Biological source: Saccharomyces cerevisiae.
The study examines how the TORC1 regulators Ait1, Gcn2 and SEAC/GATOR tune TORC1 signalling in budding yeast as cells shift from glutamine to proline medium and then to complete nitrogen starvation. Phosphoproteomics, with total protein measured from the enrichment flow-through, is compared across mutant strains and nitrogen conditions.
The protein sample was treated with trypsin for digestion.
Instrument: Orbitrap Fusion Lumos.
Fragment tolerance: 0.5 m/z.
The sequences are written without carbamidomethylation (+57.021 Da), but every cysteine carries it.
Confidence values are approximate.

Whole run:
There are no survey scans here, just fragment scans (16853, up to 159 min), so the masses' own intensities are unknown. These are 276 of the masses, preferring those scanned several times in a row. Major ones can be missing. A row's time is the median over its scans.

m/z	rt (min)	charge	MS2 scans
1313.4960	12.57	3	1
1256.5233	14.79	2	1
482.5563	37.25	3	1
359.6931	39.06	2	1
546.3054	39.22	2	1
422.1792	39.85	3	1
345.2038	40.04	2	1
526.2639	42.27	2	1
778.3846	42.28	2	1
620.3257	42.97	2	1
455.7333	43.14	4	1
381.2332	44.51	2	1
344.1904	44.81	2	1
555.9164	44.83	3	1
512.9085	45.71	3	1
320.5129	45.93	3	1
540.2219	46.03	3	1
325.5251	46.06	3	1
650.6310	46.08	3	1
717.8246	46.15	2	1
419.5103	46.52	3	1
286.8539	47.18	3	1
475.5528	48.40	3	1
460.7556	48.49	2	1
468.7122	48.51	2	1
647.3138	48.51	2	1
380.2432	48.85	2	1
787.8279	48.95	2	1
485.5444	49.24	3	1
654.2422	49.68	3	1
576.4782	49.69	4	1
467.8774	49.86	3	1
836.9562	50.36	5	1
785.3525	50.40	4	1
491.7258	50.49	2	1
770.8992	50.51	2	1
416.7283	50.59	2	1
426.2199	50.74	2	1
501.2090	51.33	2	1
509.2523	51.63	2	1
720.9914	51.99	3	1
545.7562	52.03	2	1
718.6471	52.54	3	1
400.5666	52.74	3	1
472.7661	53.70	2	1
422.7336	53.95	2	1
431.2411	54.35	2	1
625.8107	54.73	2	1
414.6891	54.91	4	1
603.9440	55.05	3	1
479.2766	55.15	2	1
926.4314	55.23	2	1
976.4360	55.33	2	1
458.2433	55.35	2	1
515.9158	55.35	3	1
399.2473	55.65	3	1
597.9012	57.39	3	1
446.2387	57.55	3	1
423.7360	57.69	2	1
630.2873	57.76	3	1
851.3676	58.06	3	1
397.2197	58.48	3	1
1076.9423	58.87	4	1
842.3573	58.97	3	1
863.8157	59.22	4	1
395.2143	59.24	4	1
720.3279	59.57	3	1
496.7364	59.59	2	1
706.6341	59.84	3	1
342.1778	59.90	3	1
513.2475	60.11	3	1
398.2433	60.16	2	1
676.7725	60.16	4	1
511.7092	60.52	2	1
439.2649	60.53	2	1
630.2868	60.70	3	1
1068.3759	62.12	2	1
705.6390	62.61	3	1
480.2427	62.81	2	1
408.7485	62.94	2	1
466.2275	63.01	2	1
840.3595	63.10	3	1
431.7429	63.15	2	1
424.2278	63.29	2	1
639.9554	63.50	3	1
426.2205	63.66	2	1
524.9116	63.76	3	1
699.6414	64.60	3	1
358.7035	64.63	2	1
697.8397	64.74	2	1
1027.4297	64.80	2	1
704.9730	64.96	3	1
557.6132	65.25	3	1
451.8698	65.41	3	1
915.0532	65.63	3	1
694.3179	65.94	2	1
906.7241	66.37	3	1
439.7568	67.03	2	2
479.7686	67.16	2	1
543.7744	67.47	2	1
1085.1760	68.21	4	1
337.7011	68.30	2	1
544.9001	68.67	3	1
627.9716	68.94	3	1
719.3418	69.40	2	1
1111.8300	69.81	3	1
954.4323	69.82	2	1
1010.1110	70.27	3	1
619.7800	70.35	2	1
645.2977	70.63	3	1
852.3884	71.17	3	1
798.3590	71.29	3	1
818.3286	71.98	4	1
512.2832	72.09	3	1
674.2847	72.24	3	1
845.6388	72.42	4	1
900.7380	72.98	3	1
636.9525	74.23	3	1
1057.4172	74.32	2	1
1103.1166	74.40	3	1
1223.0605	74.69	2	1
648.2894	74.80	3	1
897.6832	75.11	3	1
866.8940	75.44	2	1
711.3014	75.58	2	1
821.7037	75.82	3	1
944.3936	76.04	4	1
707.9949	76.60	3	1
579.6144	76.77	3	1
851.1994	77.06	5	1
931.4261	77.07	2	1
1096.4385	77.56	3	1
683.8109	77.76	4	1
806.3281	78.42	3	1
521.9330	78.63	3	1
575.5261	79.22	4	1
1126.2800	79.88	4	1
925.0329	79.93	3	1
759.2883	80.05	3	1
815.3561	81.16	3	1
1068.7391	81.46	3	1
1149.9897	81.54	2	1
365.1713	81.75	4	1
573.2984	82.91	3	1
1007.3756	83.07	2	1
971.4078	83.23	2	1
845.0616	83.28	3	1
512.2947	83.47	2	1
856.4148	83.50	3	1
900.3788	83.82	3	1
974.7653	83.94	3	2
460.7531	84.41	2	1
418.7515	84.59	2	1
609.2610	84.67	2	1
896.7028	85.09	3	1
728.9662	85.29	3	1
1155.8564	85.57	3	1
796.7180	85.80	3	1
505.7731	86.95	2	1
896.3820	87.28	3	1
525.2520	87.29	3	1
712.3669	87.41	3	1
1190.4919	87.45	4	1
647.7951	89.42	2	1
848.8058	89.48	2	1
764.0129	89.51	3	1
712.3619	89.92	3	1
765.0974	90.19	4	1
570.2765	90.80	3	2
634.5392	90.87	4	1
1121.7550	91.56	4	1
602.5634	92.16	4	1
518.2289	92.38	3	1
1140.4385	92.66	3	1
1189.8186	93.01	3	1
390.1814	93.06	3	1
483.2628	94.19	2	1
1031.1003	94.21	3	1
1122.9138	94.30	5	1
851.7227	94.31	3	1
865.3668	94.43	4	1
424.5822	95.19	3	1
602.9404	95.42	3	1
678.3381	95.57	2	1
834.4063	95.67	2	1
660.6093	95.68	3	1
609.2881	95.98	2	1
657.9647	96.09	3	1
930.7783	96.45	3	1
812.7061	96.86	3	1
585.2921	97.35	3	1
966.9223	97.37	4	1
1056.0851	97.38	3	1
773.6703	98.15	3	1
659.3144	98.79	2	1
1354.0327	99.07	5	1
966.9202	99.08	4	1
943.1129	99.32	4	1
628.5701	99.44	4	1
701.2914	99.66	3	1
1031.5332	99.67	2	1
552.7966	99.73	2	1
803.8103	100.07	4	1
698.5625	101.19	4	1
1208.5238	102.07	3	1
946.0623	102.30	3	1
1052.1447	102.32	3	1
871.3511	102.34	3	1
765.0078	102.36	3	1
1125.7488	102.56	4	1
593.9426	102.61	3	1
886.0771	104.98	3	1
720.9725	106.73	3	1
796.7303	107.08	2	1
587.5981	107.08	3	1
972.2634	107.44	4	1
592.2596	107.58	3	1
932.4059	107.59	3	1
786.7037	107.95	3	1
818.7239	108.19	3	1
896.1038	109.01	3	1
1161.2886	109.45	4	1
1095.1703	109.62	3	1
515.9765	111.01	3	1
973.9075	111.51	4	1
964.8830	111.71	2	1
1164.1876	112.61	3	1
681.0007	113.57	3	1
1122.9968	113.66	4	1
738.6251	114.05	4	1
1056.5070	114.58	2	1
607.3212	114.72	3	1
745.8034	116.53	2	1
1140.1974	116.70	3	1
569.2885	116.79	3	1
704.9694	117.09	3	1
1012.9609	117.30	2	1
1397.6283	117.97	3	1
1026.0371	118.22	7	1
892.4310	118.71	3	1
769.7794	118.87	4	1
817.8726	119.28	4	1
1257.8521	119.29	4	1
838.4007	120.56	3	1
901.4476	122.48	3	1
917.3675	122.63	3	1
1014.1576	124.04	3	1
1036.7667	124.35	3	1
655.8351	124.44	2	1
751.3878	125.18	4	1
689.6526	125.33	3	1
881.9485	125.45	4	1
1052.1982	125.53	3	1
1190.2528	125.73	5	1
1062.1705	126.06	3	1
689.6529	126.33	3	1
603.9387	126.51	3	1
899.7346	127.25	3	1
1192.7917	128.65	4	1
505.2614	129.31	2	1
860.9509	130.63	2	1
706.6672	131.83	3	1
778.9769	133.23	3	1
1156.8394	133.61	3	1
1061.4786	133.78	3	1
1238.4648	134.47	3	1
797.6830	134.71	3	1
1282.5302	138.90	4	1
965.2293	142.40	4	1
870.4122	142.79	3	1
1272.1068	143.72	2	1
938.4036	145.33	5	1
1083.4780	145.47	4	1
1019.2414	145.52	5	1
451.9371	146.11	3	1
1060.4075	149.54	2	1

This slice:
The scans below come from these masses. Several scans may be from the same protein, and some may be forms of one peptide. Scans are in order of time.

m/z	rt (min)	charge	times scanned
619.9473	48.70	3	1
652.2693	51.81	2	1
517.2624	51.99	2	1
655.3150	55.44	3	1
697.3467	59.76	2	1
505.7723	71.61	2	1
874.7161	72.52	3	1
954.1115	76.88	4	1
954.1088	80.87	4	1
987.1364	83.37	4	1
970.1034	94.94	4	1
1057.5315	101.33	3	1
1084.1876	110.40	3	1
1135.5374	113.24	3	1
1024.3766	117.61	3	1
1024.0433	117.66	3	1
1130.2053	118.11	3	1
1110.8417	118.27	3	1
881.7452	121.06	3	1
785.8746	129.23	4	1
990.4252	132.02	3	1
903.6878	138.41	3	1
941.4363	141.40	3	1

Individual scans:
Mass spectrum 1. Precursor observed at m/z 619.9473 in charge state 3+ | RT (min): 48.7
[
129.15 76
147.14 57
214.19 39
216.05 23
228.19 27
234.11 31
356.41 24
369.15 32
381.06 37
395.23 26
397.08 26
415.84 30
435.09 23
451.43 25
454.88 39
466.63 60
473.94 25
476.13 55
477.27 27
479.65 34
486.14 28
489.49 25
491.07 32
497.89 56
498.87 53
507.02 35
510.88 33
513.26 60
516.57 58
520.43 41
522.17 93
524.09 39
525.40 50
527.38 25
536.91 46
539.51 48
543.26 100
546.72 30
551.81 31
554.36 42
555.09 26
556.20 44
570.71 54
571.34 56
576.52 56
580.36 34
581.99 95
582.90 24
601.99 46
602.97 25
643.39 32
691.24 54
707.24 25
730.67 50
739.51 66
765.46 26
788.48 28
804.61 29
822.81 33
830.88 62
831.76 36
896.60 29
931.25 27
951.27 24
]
Peak identities: y1 (147.14), y2 (234.11), y6 (707.24), y9++ (525.40), y12++ (691.24), y13++ (739.51), y14++ (822.81), b2 (214.19), b3 (381.06), b8++ (454.88), b10++ (576.52), y1-H2O (129.15), y2-H2O (216.05), b10-H3PO4++ (527.38), y8++ or b13-H3PO4+++ (476.13)
Proposed peptides:
1) VNS(ph)PSDEVKDKEDTSK: 0.80
2) VNSPSDEVKDKEDT(ph)SK: 0.15
These differ only in where the modification sits.

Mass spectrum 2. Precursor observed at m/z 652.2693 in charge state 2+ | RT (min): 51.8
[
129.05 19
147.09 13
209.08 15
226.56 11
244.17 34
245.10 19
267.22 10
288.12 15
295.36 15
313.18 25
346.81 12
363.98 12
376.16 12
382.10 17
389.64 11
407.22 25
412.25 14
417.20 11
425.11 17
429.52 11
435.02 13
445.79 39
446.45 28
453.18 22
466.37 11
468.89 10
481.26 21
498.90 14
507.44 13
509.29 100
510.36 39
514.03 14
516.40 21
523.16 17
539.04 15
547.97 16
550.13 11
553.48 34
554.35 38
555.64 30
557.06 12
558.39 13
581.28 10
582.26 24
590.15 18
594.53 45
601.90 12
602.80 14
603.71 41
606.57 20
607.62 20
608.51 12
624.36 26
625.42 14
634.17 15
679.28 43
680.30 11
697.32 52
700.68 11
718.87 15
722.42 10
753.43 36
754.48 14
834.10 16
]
Peak identities: y1 (147.09), y2 (244.17), y6 (722.42), b2 (245.10), b4 (453.18), b5 (582.26), b6 (697.32), y3-H3PO4 (313.18), y4-H3PO4 (412.25), y5-H3PO4 (509.29), y6-H3PO4 (624.36), y7-H3PO4 (753.43), y8-H3PO4++ (445.79), b6-H2O (679.28), a3 (288.12), precursor-H3PO4++ (603.71), y6-H3PO4 M+1 (625.42), b6-H2O M+1 (680.30), y7-H3PO4 M+1 (754.48)
Proposed peptides:
1) EDAHEDPVS(ph)PK: 0.99

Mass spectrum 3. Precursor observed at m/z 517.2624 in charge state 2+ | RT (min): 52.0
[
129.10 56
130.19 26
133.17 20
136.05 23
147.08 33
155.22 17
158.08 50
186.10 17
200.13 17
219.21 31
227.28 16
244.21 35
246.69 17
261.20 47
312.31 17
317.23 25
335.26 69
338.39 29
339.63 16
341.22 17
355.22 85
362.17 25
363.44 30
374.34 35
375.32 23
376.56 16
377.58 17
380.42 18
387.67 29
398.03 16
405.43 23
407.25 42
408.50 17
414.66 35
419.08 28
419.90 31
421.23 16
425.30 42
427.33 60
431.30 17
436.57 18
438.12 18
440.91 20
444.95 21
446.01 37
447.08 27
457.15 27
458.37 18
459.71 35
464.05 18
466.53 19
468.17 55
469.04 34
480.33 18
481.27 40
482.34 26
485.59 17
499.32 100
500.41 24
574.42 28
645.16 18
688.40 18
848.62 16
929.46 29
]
Peak identities: y1 (147.08), y2 (261.20), y3 (374.34), y4++ (244.21), y5 (574.42), y6 (688.40), y7 (848.62), b2 (186.10), y1-H2O (129.10), a2 (158.08)
Proposed peptides:
1) NACNSIINK: 0.95

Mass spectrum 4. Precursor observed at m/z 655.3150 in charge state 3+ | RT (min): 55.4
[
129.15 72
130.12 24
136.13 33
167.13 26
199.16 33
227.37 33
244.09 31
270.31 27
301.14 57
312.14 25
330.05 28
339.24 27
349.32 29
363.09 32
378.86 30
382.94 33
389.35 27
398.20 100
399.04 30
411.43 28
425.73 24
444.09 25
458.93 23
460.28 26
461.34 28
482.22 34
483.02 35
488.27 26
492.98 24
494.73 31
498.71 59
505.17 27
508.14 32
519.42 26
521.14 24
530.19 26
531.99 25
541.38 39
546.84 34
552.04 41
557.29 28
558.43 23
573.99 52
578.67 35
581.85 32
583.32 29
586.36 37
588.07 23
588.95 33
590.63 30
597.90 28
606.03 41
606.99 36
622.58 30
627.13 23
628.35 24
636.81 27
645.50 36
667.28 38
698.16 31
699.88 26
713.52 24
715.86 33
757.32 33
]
Peak identities: y3 (301.14), y4 (398.20), y9++ (482.22), y10++ (546.84), y11++ (590.63), b10++ (552.04), b5 or b11-H3PO4++ (586.36), precursor-H3PO4+++ (622.58), y4 M+1 (399.04)
Proposed peptides:
1) VRNSEQASETS(ph)PTVPPGK: 0.50
2) VRNSEQASETSPT(ph)VPPGK: 0.25
3) VRNSEQASET(ph)SPTVPPGK: 0.10
These differ only in where the modification sits.

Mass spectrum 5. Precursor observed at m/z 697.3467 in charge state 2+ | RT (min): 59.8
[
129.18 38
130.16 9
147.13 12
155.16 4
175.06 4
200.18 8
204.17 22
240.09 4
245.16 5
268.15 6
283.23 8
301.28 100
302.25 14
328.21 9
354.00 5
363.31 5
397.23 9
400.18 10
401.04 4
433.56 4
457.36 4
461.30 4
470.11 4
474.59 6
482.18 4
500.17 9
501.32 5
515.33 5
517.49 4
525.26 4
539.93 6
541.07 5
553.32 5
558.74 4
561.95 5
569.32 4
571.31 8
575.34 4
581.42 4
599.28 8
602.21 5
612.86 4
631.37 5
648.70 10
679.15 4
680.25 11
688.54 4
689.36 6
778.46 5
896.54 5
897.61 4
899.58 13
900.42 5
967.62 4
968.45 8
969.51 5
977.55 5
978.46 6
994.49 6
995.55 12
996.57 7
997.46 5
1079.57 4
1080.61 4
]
Peak identities: y1 (147.13), y2 (204.17), y3 (301.28), y4 (400.18), y5 (515.33), y7 (689.36), y9 (899.58), b2 (200.18), b3 (328.21), b9 (994.49), y1-H2O (129.18), y3-H2O (283.23), y10-H3PO4 (968.45), y12-H3PO4++ (612.86), b4-H3PO4 (397.23), b9-H3PO4 (896.54), b10-H3PO4 (995.55), precursor-H3PO4++ (648.70), y9 M+1 (900.42), y10-H3PO4 M+1 (969.51), b10-H3PO4 M+1 (996.57)
Proposed peptides:
1) AKQS(ph)PLSSDVPGK: 0.99

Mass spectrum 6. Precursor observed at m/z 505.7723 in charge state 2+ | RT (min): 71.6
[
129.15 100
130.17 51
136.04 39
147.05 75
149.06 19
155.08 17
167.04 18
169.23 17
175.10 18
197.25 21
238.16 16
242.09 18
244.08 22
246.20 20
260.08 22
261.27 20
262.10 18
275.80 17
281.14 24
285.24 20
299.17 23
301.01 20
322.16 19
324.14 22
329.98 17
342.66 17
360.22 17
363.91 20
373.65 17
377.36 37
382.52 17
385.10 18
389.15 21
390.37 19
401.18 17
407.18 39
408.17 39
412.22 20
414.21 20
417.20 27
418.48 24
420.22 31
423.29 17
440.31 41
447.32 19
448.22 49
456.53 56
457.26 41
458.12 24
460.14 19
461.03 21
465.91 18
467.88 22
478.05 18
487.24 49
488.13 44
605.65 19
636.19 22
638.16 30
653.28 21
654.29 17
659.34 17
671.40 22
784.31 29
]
Peak identities: y1 (147.05), y2 (260.08), y4 (487.24), b2 (242.09), b5 (638.16), y1-H2O (129.15), y6-H3PO4 (671.40), y7-H3PO4 (784.31), b6-H3PO4 (653.28), precursor-H3PO4++ (456.53)
Proposed peptides:
1) KIS(ph)DNLLK: 0.80

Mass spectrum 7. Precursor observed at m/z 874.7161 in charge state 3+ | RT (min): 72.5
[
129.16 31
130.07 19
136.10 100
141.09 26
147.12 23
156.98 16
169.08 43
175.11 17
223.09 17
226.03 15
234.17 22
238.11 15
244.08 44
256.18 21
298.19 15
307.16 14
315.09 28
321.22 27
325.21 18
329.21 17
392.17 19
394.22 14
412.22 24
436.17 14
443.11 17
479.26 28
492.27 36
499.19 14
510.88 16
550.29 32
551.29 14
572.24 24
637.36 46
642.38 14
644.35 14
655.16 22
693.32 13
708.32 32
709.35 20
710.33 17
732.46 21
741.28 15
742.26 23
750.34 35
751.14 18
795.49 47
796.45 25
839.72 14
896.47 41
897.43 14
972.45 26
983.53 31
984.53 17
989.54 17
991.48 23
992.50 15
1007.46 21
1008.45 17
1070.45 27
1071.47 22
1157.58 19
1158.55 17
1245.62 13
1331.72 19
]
Peak identities: y1 (147.12), y2 (234.17), y3 (321.22), y4 (392.17), y5 (479.26), y6 (550.29), y7 (637.36), y8 (708.32), y9 (795.49), y10 (896.47), y11 (983.53), y11++ (492.27), y12 (1070.45), y13 (1157.58), y15 (1331.72), y17++ (750.34), b2 (244.08), b3 (315.09), b4 (443.11), b5 (572.24), y1-H2O (129.16), y26-H2O++ (1245.62), b2-H2O (226.03), b3-NH3 (298.19), y6 M+1 (551.29), y9 M+1 (796.45), y10 M+1 (897.43), y11 M+1 (984.53), y12 M+1 (1071.47), y13 M+1 (1158.55)
Proposed peptides:
1) NEAQESS(ph)PSLPASSSSSTSASASASSK: 0.65
2) NEAQESSPS(ph)LPASSSSSTSASASASSK: 0.20
3) NEAQES(ph)SPSLPASSSSSTSASASASSK: 0.10
These differ only in where the modification sits.

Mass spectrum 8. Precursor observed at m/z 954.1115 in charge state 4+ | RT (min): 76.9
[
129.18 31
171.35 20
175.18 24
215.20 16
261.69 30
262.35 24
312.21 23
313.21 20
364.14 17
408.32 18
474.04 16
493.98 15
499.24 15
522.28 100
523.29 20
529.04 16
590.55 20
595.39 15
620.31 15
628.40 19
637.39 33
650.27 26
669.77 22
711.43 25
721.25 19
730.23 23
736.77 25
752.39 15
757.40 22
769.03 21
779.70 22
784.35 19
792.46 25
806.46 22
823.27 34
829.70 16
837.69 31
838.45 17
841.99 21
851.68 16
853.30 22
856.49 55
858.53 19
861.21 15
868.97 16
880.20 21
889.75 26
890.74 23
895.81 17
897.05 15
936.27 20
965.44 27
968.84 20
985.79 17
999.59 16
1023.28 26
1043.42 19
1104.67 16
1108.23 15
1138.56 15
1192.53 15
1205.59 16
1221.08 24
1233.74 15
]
Peak identities: y1 (175.18), y2 (312.21), y4 (522.28), y4++ (261.69), y5 (637.39), y8 (965.44), b14++ (752.39), y3-NH3 (408.32), y5-NH3 (620.31), y10-NH3 (1192.53), y4 M+1 (523.29)
Proposed peptides:
1) SGSTTDDDKGS(ph)DKEDVM(ox)GDGS(ph)NDDDEDNVDPLHR: 0.10
2) SGS(ph)TTDDDKGSDKEDVM(ox)GDGS(ph)NDDDEDNVDPLHR: 0.10
3) S(ph)GSTTDDDKGSDKEDVM(ox)GDGS(ph)NDDDEDNVDPLHR: 0.10
4) SGSTT(ph)DDDKGSDKEDVM(ox)GDGS(ph)NDDDEDNVDPLHR: 0.10
These differ only in where the modification sits.

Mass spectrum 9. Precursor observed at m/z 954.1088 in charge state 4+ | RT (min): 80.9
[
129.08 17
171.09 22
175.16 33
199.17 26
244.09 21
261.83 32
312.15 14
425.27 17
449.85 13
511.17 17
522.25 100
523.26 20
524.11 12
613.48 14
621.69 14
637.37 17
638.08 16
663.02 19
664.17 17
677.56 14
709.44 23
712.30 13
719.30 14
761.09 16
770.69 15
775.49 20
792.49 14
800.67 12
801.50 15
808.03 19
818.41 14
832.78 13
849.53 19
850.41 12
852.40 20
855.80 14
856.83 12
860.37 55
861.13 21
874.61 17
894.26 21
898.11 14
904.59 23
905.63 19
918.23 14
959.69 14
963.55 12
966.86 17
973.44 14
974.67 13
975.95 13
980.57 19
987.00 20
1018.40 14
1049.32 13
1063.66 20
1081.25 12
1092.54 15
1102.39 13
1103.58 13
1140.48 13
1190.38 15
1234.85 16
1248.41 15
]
Peak identities: y1 (175.16), y2 (312.15), y3 (425.27), y4 (522.25), y4++ (261.83), y5 (637.37), b14++ or b22+++ (792.49), y4 M+1 (523.26)
Proposed peptides:
1) SGS(ph)TTDDDKGS(ph)DKEDVM(ox)GDGSNDDDEDNVDPLHR: 0.15
2) S(ph)GSTTDDDKGS(ph)DKEDVM(ox)GDGSNDDDEDNVDPLHR: 0.15
3) SGSTT(ph)DDDKGS(ph)DKEDVM(ox)GDGSNDDDEDNVDPLHR: 0.10
4) SGST(ph)TDDDKGS(ph)DKEDVM(ox)GDGSNDDDEDNVDPLHR: 0.10
These differ only in where the modification sits.

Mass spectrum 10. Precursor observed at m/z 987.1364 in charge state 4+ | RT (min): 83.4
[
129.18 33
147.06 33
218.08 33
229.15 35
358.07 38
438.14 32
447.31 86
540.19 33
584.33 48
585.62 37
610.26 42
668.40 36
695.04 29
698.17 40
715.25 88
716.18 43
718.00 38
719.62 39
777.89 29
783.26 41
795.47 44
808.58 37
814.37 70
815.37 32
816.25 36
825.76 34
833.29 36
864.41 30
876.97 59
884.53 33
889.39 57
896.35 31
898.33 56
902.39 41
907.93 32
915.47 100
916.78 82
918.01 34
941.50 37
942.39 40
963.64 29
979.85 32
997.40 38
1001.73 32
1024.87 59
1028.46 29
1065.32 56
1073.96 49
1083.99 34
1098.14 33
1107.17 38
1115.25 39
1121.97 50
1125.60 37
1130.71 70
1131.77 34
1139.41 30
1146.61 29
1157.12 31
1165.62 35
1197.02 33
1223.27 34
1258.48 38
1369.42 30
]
Peak identities: y1 (147.06), y2 (218.08), y4 (447.31), y5 (584.33), y6 (715.25), y7 (814.37), y8 (915.47), y9 (1028.46), y11 (1258.48), y19++ (1125.60), b5 (540.19), b16++ (916.78), b20++ (1139.41), b21++ (1223.27), y6 M+1 (716.18), y7 M+1 (815.37)
Proposed peptides:
1) ESGEHTDEESNSS(ph)PEHDCGLS(ph)NQDDLTVMHTQAK selected as M+1: 0.20
2) ESGEHTDEES(ph)NSS(ph)PEHDCGLSNQDDLTVMHTQAK selected as M+1: 0.15
3) ESGEHTDEESNS(ph)S(ph)PEHDCGLSNQDDLTVMHTQAK selected as M+1: 0.10
4) ESGEHT(ph)DEESNSS(ph)PEHDCGLSNQDDLTVMHTQAK selected as M+1: 0.10
These differ only in where the modification sits.

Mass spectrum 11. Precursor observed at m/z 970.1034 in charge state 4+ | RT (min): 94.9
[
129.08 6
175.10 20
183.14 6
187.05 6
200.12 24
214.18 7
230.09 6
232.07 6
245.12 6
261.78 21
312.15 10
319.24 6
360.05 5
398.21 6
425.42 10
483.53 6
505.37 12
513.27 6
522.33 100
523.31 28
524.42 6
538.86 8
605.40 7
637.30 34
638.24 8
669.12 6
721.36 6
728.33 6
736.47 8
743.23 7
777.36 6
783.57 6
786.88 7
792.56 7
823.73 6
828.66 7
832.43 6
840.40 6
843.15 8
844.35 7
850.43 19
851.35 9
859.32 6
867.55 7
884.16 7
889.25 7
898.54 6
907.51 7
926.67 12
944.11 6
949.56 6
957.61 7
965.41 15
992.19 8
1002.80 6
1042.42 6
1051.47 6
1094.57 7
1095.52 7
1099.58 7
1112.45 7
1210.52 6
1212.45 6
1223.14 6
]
Peak identities: y1 (175.10), y2 (312.15), y4 (522.33), y4++ (261.78), y5 (637.30), y5++ (319.24), y6 (736.47), y7 (850.43), y8 (965.41), y9 (1094.57), y10++ (605.40), y13++ (777.36), b3 (232.07), b8 (859.32), y4-NH3 (505.37), y7-H2O (832.43), y15-H3PO4++ (840.40), y17-H3PO4++ (926.67), y18-H3PO4++ (992.19), y3 or y7++ (425.42), y4 M+1 (523.31), y5 M+1 (638.24), y7 M+1 (851.35)
Proposed peptides:
1) SGST(ph)TDDDKGS(ph)DKEDVMGDGS(ph)NDDDEDNVDPLHR: 0.25
2) SGSTT(ph)DDDKGS(ph)DKEDVMGDGS(ph)NDDDEDNVDPLHR: 0.20
3) SGS(ph)TTDDDKGS(ph)DKEDVMGDGS(ph)NDDDEDNVDPLHR: 0.10
4) S(ph)GSTTDDDKGS(ph)DKEDVMGDGS(ph)NDDDEDNVDPLHR: 0.10
These differ only in where the modification sits.

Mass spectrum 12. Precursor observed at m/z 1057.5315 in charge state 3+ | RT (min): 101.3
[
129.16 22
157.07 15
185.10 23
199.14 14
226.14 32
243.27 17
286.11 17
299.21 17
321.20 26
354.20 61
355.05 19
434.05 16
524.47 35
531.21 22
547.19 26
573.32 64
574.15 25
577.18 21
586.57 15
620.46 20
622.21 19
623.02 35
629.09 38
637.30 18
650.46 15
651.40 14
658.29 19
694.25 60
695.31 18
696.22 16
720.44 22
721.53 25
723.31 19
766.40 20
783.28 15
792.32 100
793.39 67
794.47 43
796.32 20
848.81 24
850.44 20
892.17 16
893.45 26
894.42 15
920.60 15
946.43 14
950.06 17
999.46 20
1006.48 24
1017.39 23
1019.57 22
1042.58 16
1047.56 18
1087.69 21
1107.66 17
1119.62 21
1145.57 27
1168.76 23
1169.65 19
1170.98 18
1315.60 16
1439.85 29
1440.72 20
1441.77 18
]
Peak identities: y3 (321.20), y4 (434.05), y5 (547.19), y7 (783.28), y11 (1168.76), y14 (1439.85), y14++ (720.44), b5 (629.09), b6 (792.32), b8 (1017.39), b9++ (573.32), b10++ (623.02), b11 (1315.60), b11++ (658.29), b20++ (1107.66), b2-H3PO4 (226.14), b3-H3PO4++ (157.07), b5-H3PO4 (531.21), b6-H3PO4 (694.25), b8-H2O (999.46), b9-H3PO4 (1047.56), b9-H3PO4++ (524.47), a1 or y1-H2O (129.16), b9 or b22-H3PO4++ (1145.57), b6-H3PO4 M+1 (695.31), y11 M+1 (1169.65), y14 M+1 (1440.72)
Proposed peptides:
1) RS(ph)SFAYPQQVAITTTPSSPNSSHVLLSSK: 0.60
2) RSS(ph)FAYPQQVAITTTPSSPNSSHVLLSSK: 0.35
These differ only in where the modification sits.

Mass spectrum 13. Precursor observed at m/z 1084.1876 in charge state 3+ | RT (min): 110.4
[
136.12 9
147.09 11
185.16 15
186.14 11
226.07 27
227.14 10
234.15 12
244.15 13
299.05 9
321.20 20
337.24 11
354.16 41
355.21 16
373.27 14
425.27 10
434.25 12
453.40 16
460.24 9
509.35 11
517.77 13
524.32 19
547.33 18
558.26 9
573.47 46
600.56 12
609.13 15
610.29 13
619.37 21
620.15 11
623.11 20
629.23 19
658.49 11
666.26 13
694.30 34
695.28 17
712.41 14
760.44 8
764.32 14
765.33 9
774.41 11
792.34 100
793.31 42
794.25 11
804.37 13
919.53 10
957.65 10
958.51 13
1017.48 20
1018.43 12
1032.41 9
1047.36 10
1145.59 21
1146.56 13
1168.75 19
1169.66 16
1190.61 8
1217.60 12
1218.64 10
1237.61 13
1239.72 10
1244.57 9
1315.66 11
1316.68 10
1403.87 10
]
Peak identities: y1 (147.09), y2 (234.15), y3 (321.20), y4 (434.25), y5 (547.33), y9 (957.65), y11 (1168.75), y14++ (760.44), b2 (244.15), b4 (558.26), b5 (629.23), b6 (792.34), b8 (1017.48), b8++ (509.35), b9 (1145.59), b9++ (573.47), b10 (1244.57), b11 (1315.66), b11++ (658.49), b17++ (958.51), y12-H3PO4 (1237.61), y12-H3PO4++ (619.37), b2-H2O (226.07), b6-H3PO4 (694.30), b6-H2O (774.41), b9-H3PO4++ (524.32), b11-H3PO4 (1217.60), a6 (764.32), b4-H3PO4 or b8-H3PO4++ (460.24), b8-H3PO4 or y18-H3PO4++ (919.53), Imm-Y (136.12), b6-H3PO4 M+1 (695.28), b6 M+1 (793.31), b8 M+1 (1018.43), y11 M+1 (1169.66), b11-H3PO4 M+1 (1218.64), b11 M+1 (1316.68)
Proposed peptides:
1) RSS(ph)FAYPQQVAITTTPSS(ph)PNSSHVLLSSK: 0.55
2) RS(ph)SFAYPQQVAITTTPSS(ph)PNSSHVLLSSK: 0.30
These differ only in where the modification sits.

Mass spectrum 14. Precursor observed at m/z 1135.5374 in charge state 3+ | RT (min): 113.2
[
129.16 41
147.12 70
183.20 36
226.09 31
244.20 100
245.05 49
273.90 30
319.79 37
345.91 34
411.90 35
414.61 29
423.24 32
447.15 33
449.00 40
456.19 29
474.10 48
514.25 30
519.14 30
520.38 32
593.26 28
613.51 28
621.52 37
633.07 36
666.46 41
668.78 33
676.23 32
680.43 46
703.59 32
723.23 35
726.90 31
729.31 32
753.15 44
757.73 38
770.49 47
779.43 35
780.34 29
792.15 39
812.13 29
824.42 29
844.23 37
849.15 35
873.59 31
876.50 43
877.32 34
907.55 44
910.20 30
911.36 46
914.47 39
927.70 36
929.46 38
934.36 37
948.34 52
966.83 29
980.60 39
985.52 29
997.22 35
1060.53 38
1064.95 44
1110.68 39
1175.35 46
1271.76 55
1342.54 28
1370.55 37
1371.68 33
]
Peak identities: y1 (147.12), y2 (244.20), y7 (779.43), y8 (876.50), b8++ (414.61), b9 (929.46), y1-H2O (129.16), y5-NH3 (514.25), y10-H3PO4 (1060.53), b9-H2O++ (456.19)
Proposed peptides:
1) HSDNTTATTINDVPPPIDVGEATT(ph)PTM(ox)TSVPK selected as M+1: 0.60
2) HSDNTTATTINDVPPPIDVGEAT(ph)TPTM(ox)TSVPK selected as M+1: 0.15
These differ only in where the modification sits.

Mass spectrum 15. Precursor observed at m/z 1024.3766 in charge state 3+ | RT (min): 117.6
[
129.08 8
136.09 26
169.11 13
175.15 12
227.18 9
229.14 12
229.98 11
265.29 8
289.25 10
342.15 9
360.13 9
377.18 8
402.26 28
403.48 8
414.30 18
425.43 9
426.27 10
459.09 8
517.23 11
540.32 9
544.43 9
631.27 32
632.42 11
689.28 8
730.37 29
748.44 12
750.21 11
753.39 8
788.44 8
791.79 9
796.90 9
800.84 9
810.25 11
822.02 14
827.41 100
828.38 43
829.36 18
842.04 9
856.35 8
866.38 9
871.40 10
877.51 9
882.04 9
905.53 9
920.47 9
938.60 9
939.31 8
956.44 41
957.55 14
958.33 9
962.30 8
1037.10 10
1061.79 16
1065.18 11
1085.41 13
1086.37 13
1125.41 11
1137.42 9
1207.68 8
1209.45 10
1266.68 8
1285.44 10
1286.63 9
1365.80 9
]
Peak identities: y1 (175.15), y2 (289.25), y3 (402.26), y4 (517.23), y5 (631.27), y6 (730.37), y7 (827.41), y7++ (414.30), y8 (956.44), y11 (1285.44), b2 (229.14), b4 (459.09), b6 (689.28), b9 (1086.37), y8-NH3 (939.31), Imm-Y (136.09), y5 M+1 (632.42), y7 M+1 (828.38), y8 M+1 (957.55), y11 M+1 (1286.63)
Proposed peptides:
1) NNDDDDDDS(ph)YDEYEDDVEPVNDLNR selected as M+1: 0.50
2) NNDDDDDDSYDEY(ph)EDDVEPVNDLNR selected as M+1: 0.35
3) NNDDDDDDSY(ph)DEYEDDVEPVNDLNR selected as M+1: 0.15
These differ only in where the modification sits.

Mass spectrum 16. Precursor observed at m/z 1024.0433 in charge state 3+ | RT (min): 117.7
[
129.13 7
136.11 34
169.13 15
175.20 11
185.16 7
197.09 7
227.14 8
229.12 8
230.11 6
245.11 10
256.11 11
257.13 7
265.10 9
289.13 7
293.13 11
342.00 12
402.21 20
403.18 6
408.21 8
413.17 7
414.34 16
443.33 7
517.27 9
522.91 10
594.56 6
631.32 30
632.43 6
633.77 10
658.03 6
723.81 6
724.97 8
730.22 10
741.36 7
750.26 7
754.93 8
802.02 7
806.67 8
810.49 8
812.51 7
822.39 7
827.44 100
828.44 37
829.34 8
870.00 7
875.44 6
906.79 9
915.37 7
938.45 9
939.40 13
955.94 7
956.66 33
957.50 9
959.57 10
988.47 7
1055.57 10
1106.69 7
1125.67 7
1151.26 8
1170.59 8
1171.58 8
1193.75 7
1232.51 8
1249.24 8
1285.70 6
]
Peak identities: y1 (175.20), y2 (289.13), y3 (402.21), y4 (517.27), y5 (631.32), y7 (827.44), y7++ (414.34), y8 (956.66), y9 (1055.57), y10 (1170.59), y11 (1285.70), b2 (229.12), y7-NH3 (810.49), y8-H2O (938.45), y8-NH3 (939.40), b10-H3PO4 (1151.26), b11-H3PO4++ (633.77), b16-H3PO4++ (959.57), Imm-Y (136.11), y3 M+1 (403.18), y5 M+1 (632.43), y7 M+1 (828.44), y8 M+1 (957.50)
Proposed peptides:
1) NNDDDDDDS(ph)YDEYEDDVEPVNDLNR: 0.55
2) NNDDDDDDSYDEY(ph)EDDVEPVNDLNR: 0.30
3) NNDDDDDDSY(ph)DEYEDDVEPVNDLNR: 0.15
These differ only in where the modification sits.

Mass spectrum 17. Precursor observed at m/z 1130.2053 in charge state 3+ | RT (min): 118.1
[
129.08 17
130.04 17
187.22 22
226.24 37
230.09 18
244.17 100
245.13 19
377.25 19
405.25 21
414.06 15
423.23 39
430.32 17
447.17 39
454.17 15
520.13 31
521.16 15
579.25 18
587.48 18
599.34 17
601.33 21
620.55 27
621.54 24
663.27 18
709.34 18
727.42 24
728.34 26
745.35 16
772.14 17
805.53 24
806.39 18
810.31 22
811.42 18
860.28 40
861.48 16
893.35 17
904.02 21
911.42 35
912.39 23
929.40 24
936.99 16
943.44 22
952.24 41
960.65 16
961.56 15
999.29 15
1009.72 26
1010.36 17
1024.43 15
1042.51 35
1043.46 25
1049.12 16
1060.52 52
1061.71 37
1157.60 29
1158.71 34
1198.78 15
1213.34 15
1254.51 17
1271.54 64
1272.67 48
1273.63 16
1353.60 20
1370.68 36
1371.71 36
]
Peak identities: y2 (244.17), y4 (430.32), y8 (860.28), y19++ (1009.72), b4 (454.17), b7 (727.42), b9 (929.40), b10 (1042.51), b11++ (579.25), b12 (1271.54), b13 (1370.68), y1-H2O (129.08), y2-H2O (226.24), y7-H2O (745.35), y9-H3PO4 (943.44), y19-H3PO4++ (960.65), b7-H2O (709.34), b8-H2O (810.31), b9-H2O (911.42), b12-NH3 (1254.51), b13-NH3 (1353.60), b10-H2O or y9-NH3 (1024.43), y8 M+1 (861.48), b10 M+1 (1043.46), b12 M+1 (1272.67), b13 M+1 (1371.71)
Proposed peptides:
1) HSDNTTATTINDVPPPIDVGEATT(ph)PTMTSVPK selected as M+1: 0.65
2) HSDNTTATTINDVPPPIDVGEAT(ph)TPTMTSVPK selected as M+1: 0.15
These differ only in where the modification sits.

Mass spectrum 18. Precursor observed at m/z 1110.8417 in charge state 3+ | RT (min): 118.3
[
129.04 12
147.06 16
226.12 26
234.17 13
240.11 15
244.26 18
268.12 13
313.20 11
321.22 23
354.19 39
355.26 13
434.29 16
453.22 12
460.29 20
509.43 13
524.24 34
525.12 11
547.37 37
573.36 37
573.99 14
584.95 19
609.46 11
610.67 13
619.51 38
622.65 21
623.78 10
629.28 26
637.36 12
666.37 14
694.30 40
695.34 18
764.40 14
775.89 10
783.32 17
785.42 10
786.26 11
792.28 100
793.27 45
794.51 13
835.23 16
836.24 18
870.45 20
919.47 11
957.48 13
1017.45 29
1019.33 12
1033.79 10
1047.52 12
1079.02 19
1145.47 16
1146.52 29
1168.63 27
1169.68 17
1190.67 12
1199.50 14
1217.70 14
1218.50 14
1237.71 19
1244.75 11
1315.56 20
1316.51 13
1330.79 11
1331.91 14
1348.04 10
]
Peak identities: y1 (147.06), y2 (234.17), y3 (321.22), y4 (434.29), y5 (547.37), y8 (870.45), y9 (957.48), y11 (1168.63), y11++ (584.95), b2 (244.26), b5 (629.28), b6 (792.28), b8 (1017.45), b8++ (509.43), b9 (1145.47), b9++ (573.36), b11 (1315.56), y12-H3PO4 (1237.71), y12-H3PO4++ (619.51), b2-H2O (226.12), b3-H3PO4 (313.20), b6-H3PO4 (694.30), b8-H3PO4 (919.47), b9-H3PO4 (1047.52), b9-H3PO4++ (524.24), b10-H3PO4 (1146.52), b10-H3PO4++ (573.99), b11-H3PO4 (1217.70), b11-H3PO4++ (609.46), b12-H3PO4 (1330.79), a1 or y1-H2O (129.04), b4-H3PO4 or b8-H3PO4++ (460.29), b6-H3PO4 M+1 (695.34), b6 M+1 (793.27), y11 M+1 (1169.68), b11 M+1 (1316.51)
Proposed peptides:
1) RSS(ph)FAYPQQVAITTTPS(ph)S(ph)PNSSHVLLSSK: 0.55
2) RSS(ph)FAYPQQVAIT(ph)TTPSS(ph)PNSSHVLLSSK: 0.25
3) RSS(ph)FAYPQQVAITTT(ph)PS(ph)SPNSSHVLLSSK: 0.05
These differ only in where the modification sits.

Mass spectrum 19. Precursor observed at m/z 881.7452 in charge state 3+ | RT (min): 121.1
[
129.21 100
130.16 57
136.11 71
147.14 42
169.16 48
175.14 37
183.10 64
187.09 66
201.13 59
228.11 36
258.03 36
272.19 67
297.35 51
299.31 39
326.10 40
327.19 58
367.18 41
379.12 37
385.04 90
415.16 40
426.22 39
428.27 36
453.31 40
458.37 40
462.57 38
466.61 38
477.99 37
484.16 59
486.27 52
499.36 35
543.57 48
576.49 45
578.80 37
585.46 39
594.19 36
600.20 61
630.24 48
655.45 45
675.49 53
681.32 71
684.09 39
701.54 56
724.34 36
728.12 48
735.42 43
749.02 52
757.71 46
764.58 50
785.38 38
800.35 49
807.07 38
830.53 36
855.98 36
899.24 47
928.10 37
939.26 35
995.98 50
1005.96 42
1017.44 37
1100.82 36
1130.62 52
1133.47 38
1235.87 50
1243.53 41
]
Peak identities: y1 (175.14), y2 (272.19), y3 (385.04), y4 (499.36), y8 (1017.44), y9 (1130.62), y17++ (995.98), b2++ (136.11), b4 (486.27), b5++ (327.19), b6 (724.34), b8++ (484.16), b13++ (757.71), a1 (129.21)
Proposed peptides:
1) RNSQS(ph)ANEM(ox)LASQIQDFQNIPR: 0.65
2) RNS(ph)QSANEM(ox)LASQIQDFQNIPR: 0.30
These differ only in where the modification sits.

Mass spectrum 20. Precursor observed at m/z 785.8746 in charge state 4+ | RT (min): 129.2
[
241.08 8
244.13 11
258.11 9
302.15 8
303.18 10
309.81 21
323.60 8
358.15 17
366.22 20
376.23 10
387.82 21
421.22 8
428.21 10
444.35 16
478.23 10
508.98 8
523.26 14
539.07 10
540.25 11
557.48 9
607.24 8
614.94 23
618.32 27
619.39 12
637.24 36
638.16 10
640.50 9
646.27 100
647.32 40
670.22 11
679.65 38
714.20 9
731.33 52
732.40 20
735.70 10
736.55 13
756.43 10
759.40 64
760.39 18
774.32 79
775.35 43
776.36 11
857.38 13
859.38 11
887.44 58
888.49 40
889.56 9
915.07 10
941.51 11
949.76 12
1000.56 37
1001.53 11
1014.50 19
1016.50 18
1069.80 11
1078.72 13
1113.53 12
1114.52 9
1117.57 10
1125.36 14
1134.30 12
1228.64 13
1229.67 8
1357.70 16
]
Peak identities: y3 (376.23), y4 (523.26), y5 (637.24), y6 (774.32), y6++ (387.82), y8 (1000.56), y9 (1113.53), y9++ (557.48), y10 (1228.64), y10++ (614.94), y11 (1357.70), y11++ (679.65), y14++ (857.38), y15++ (915.07), b3 (421.22), b4 (478.23), b6 (646.27), b6++ (323.60), b7 (759.40), b9 (1016.50), b9++ (508.98), b12++ (714.20), b17++ (1014.50), y2-H2O (244.13), y3-H2O (358.15), b2-H2O (302.15), b2-NH3 (303.18), a6 (618.32), a10 (1117.57), b8++ or y7++ (444.35), y7 or b8 (887.44), b19-H3PO4++ or y18-H3PO4++ (1078.72), y5 M+1 (638.16), b6 M+1 (647.32), b7 M+1 (760.39), y6 M+1 (775.35), y8 M+1 (1001.53), y9 M+1 (1114.52), y10 M+1 (1229.67)
Proposed peptides:
1) YRTGPAIQEES(ph)DNEIEDLLIHNFNSR: 0.99

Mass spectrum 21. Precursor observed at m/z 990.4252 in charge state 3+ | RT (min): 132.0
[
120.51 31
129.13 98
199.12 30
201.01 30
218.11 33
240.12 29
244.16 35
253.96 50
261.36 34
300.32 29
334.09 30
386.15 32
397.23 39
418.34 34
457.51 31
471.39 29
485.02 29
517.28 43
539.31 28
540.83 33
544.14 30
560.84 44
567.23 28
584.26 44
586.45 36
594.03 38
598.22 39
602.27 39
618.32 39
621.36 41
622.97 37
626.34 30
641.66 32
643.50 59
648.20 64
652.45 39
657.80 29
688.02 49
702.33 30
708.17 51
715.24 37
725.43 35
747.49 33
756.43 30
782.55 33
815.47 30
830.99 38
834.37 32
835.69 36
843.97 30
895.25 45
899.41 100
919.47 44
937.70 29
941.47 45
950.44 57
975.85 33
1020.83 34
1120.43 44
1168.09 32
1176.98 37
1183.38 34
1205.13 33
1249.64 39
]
Peak identities: y2 (218.11), y4 (418.34), y5 (517.28), y6 (648.20), y10 (1120.43), y11 (1249.64), b5 (471.39), b6 (618.32), b8 (834.37), b17++ (975.85), y2-NH3 or b4++ (201.01)
Proposed peptides:
1) KPSSAFESDCS(ph)DTEVETELEMVAEKA: 0.45
2) KPSSAFESDCSDT(ph)EVETELEMVAEKA: 0.20
3) KPSSAFES(ph)DCSDTEVETELEMVAEKA: 0.20
These differ only in where the modification sits.

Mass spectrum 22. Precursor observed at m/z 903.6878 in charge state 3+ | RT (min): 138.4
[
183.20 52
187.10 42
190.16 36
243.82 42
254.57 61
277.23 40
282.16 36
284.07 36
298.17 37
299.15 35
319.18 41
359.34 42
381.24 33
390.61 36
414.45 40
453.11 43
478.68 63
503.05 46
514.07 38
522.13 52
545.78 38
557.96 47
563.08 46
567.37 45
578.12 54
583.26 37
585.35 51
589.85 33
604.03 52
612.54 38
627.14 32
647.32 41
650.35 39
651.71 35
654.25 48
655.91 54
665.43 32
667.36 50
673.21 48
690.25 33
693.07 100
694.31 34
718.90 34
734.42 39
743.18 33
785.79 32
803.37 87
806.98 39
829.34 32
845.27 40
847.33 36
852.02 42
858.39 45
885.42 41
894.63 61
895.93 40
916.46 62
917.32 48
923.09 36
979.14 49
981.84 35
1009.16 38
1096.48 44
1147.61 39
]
Peak identities: y3 (319.18), y7 (693.07), y11 (1096.48), y14++ (690.25), b3-H3PO4 (284.07), a2 (187.10)
Proposed peptides:
1) DVS(ph)PDPIFS(ph)PDPADDSSNTSDAGSR: 0.90

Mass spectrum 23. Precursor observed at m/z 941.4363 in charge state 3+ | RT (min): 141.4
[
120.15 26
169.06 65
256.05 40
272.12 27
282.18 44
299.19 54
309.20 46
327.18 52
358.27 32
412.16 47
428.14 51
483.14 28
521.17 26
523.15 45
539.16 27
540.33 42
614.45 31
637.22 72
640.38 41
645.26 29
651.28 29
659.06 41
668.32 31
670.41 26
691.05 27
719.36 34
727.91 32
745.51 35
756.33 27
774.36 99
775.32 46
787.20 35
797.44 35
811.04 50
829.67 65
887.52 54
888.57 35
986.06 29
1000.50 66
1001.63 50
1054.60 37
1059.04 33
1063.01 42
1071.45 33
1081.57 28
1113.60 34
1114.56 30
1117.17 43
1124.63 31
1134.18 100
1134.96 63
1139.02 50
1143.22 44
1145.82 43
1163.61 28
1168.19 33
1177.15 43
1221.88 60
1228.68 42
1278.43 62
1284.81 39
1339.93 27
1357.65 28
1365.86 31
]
Peak identities: y4 (523.15), y5 (637.22), y6 (774.36), y7 (887.52), y8 (1000.50), y9 (1113.60), y10 (1228.68), y11 (1357.65), y17++ (1063.01), b3 (256.05), b4 (327.18), b14++ (797.44), y6-H2O (756.33), Imm-F (120.15), y6 M+1 (775.32), y7 M+1 (888.57), y8 M+1 (1001.63), y9 M+1 (1114.56)
Proposed peptides:
1) TGPAIQEES(ph)DNEIEDLLIHNFNSR selected as M+1: 0.98

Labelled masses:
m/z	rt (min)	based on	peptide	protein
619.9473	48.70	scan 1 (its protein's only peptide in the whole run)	VNS(ph)PSDEVKDKEDTSK (site uncertain)	UTP23 (rests on one peptide)
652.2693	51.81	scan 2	EDAHEDPVS(ph)PK	ATG19
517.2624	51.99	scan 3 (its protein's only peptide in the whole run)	NACNSIINK	RPB11 (rests on one peptide)
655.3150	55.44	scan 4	VRNSEQASETS(ph)PTVPPGK (site uncertain)	MIL1
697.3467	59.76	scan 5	AKQS(ph)PLSSDVPGK	MIL1
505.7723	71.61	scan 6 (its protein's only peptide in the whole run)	KIS(ph)DNLLK (uncertain)	LCD1, if the peptide is right (rests on one peptide)
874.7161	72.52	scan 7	NEAQESS(ph)PSLPASSSSSTSASASASSK (site uncertain)	DOT6
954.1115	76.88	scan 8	SGSTTDDDKGS(ph)DKEDVM(ox)GDGS(ph)NDDDEDNVDPLHR (only a guess)	DOT6, if the peptide is right
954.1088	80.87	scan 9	SGS(ph)TTDDDKGS(ph)DKEDVM(ox)GDGSNDDDEDNVDPLHR (only a guess)	DOT6, if the peptide is right
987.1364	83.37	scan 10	ESGEHTDEESNSS(ph)PEHDCGLS(ph)NQDDLTVMHTQAK selected as M+1 (only a guess)	MIL1, if the peptide is right
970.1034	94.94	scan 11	SGST(ph)TDDDKGS(ph)DKEDVMGDGS(ph)NDDDEDNVDPLHR (only a guess)	DOT6, if the peptide is right
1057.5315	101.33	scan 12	RS(ph)SFAYPQQVAITTTPSSPNSSHVLLSSK (site uncertain)	DOT6
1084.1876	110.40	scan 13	RSS(ph)FAYPQQVAITTTPSS(ph)PNSSHVLLSSK (site uncertain)	DOT6
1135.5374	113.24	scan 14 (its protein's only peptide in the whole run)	HSDNTTATTINDVPPPIDVGEATT(ph)PTM(ox)TSVPK selected as M+1 (uncertain)	PAN3, if the peptide is right (rests on one peptide)
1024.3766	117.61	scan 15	NNDDDDDDS(ph)YDEYEDDVEPVNDLNR selected as M+1 (site uncertain)	MIL1
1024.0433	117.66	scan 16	NNDDDDDDS(ph)YDEYEDDVEPVNDLNR (site uncertain)	MIL1
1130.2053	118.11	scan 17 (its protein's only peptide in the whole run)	HSDNTTATTINDVPPPIDVGEATT(ph)PTMTSVPK selected as M+1 (uncertain)	PAN3, if the peptide is right (rests on one peptide)
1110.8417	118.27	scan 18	RSS(ph)FAYPQQVAITTTPS(ph)S(ph)PNSSHVLLSSK (site uncertain)	DOT6
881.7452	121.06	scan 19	RNSQS(ph)ANEM(ox)LASQIQDFQNIPR (site uncertain)	LEE1
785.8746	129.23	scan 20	YRTGPAIQEES(ph)DNEIEDLLIHNFNSR	LEE1
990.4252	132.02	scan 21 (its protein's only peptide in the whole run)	KPSSAFESDCS(ph)DTEVETELEMVAEKA (site uncertain)	YEH1 (rests on one peptide)
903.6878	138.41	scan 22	DVS(ph)PDPIFS(ph)PDPADDSSNTSDAGSR	DOT6
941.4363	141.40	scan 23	TGPAIQEES(ph)DNEIEDLLIHNFNSR selected as M+1	LEE1

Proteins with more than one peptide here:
- Scans 4, 5, 15 and 16: 3 peptides of Probable lipase MIL1 (MIL1, P43564). These scans cover residues 167-184, 251-275 and 432-444 of its 1073 residues. Scan 10 may belong here too.
- Scans 7, 12, 13, 18 and 22: 3 peptides of Transcriptional regulatory protein DOT6 (DOT6, P40059). These scans cover residues 40-66, 280-308 and 561-585 of its 670 residues. Scans 8, 9 and 11 may belong here too.
- Scans 19, 20 and 23: 3 peptides of Zinc finger protein LEE1 (LEE1, Q02799). These scans cover residues 19-40 and 272-297 of its 301 residues.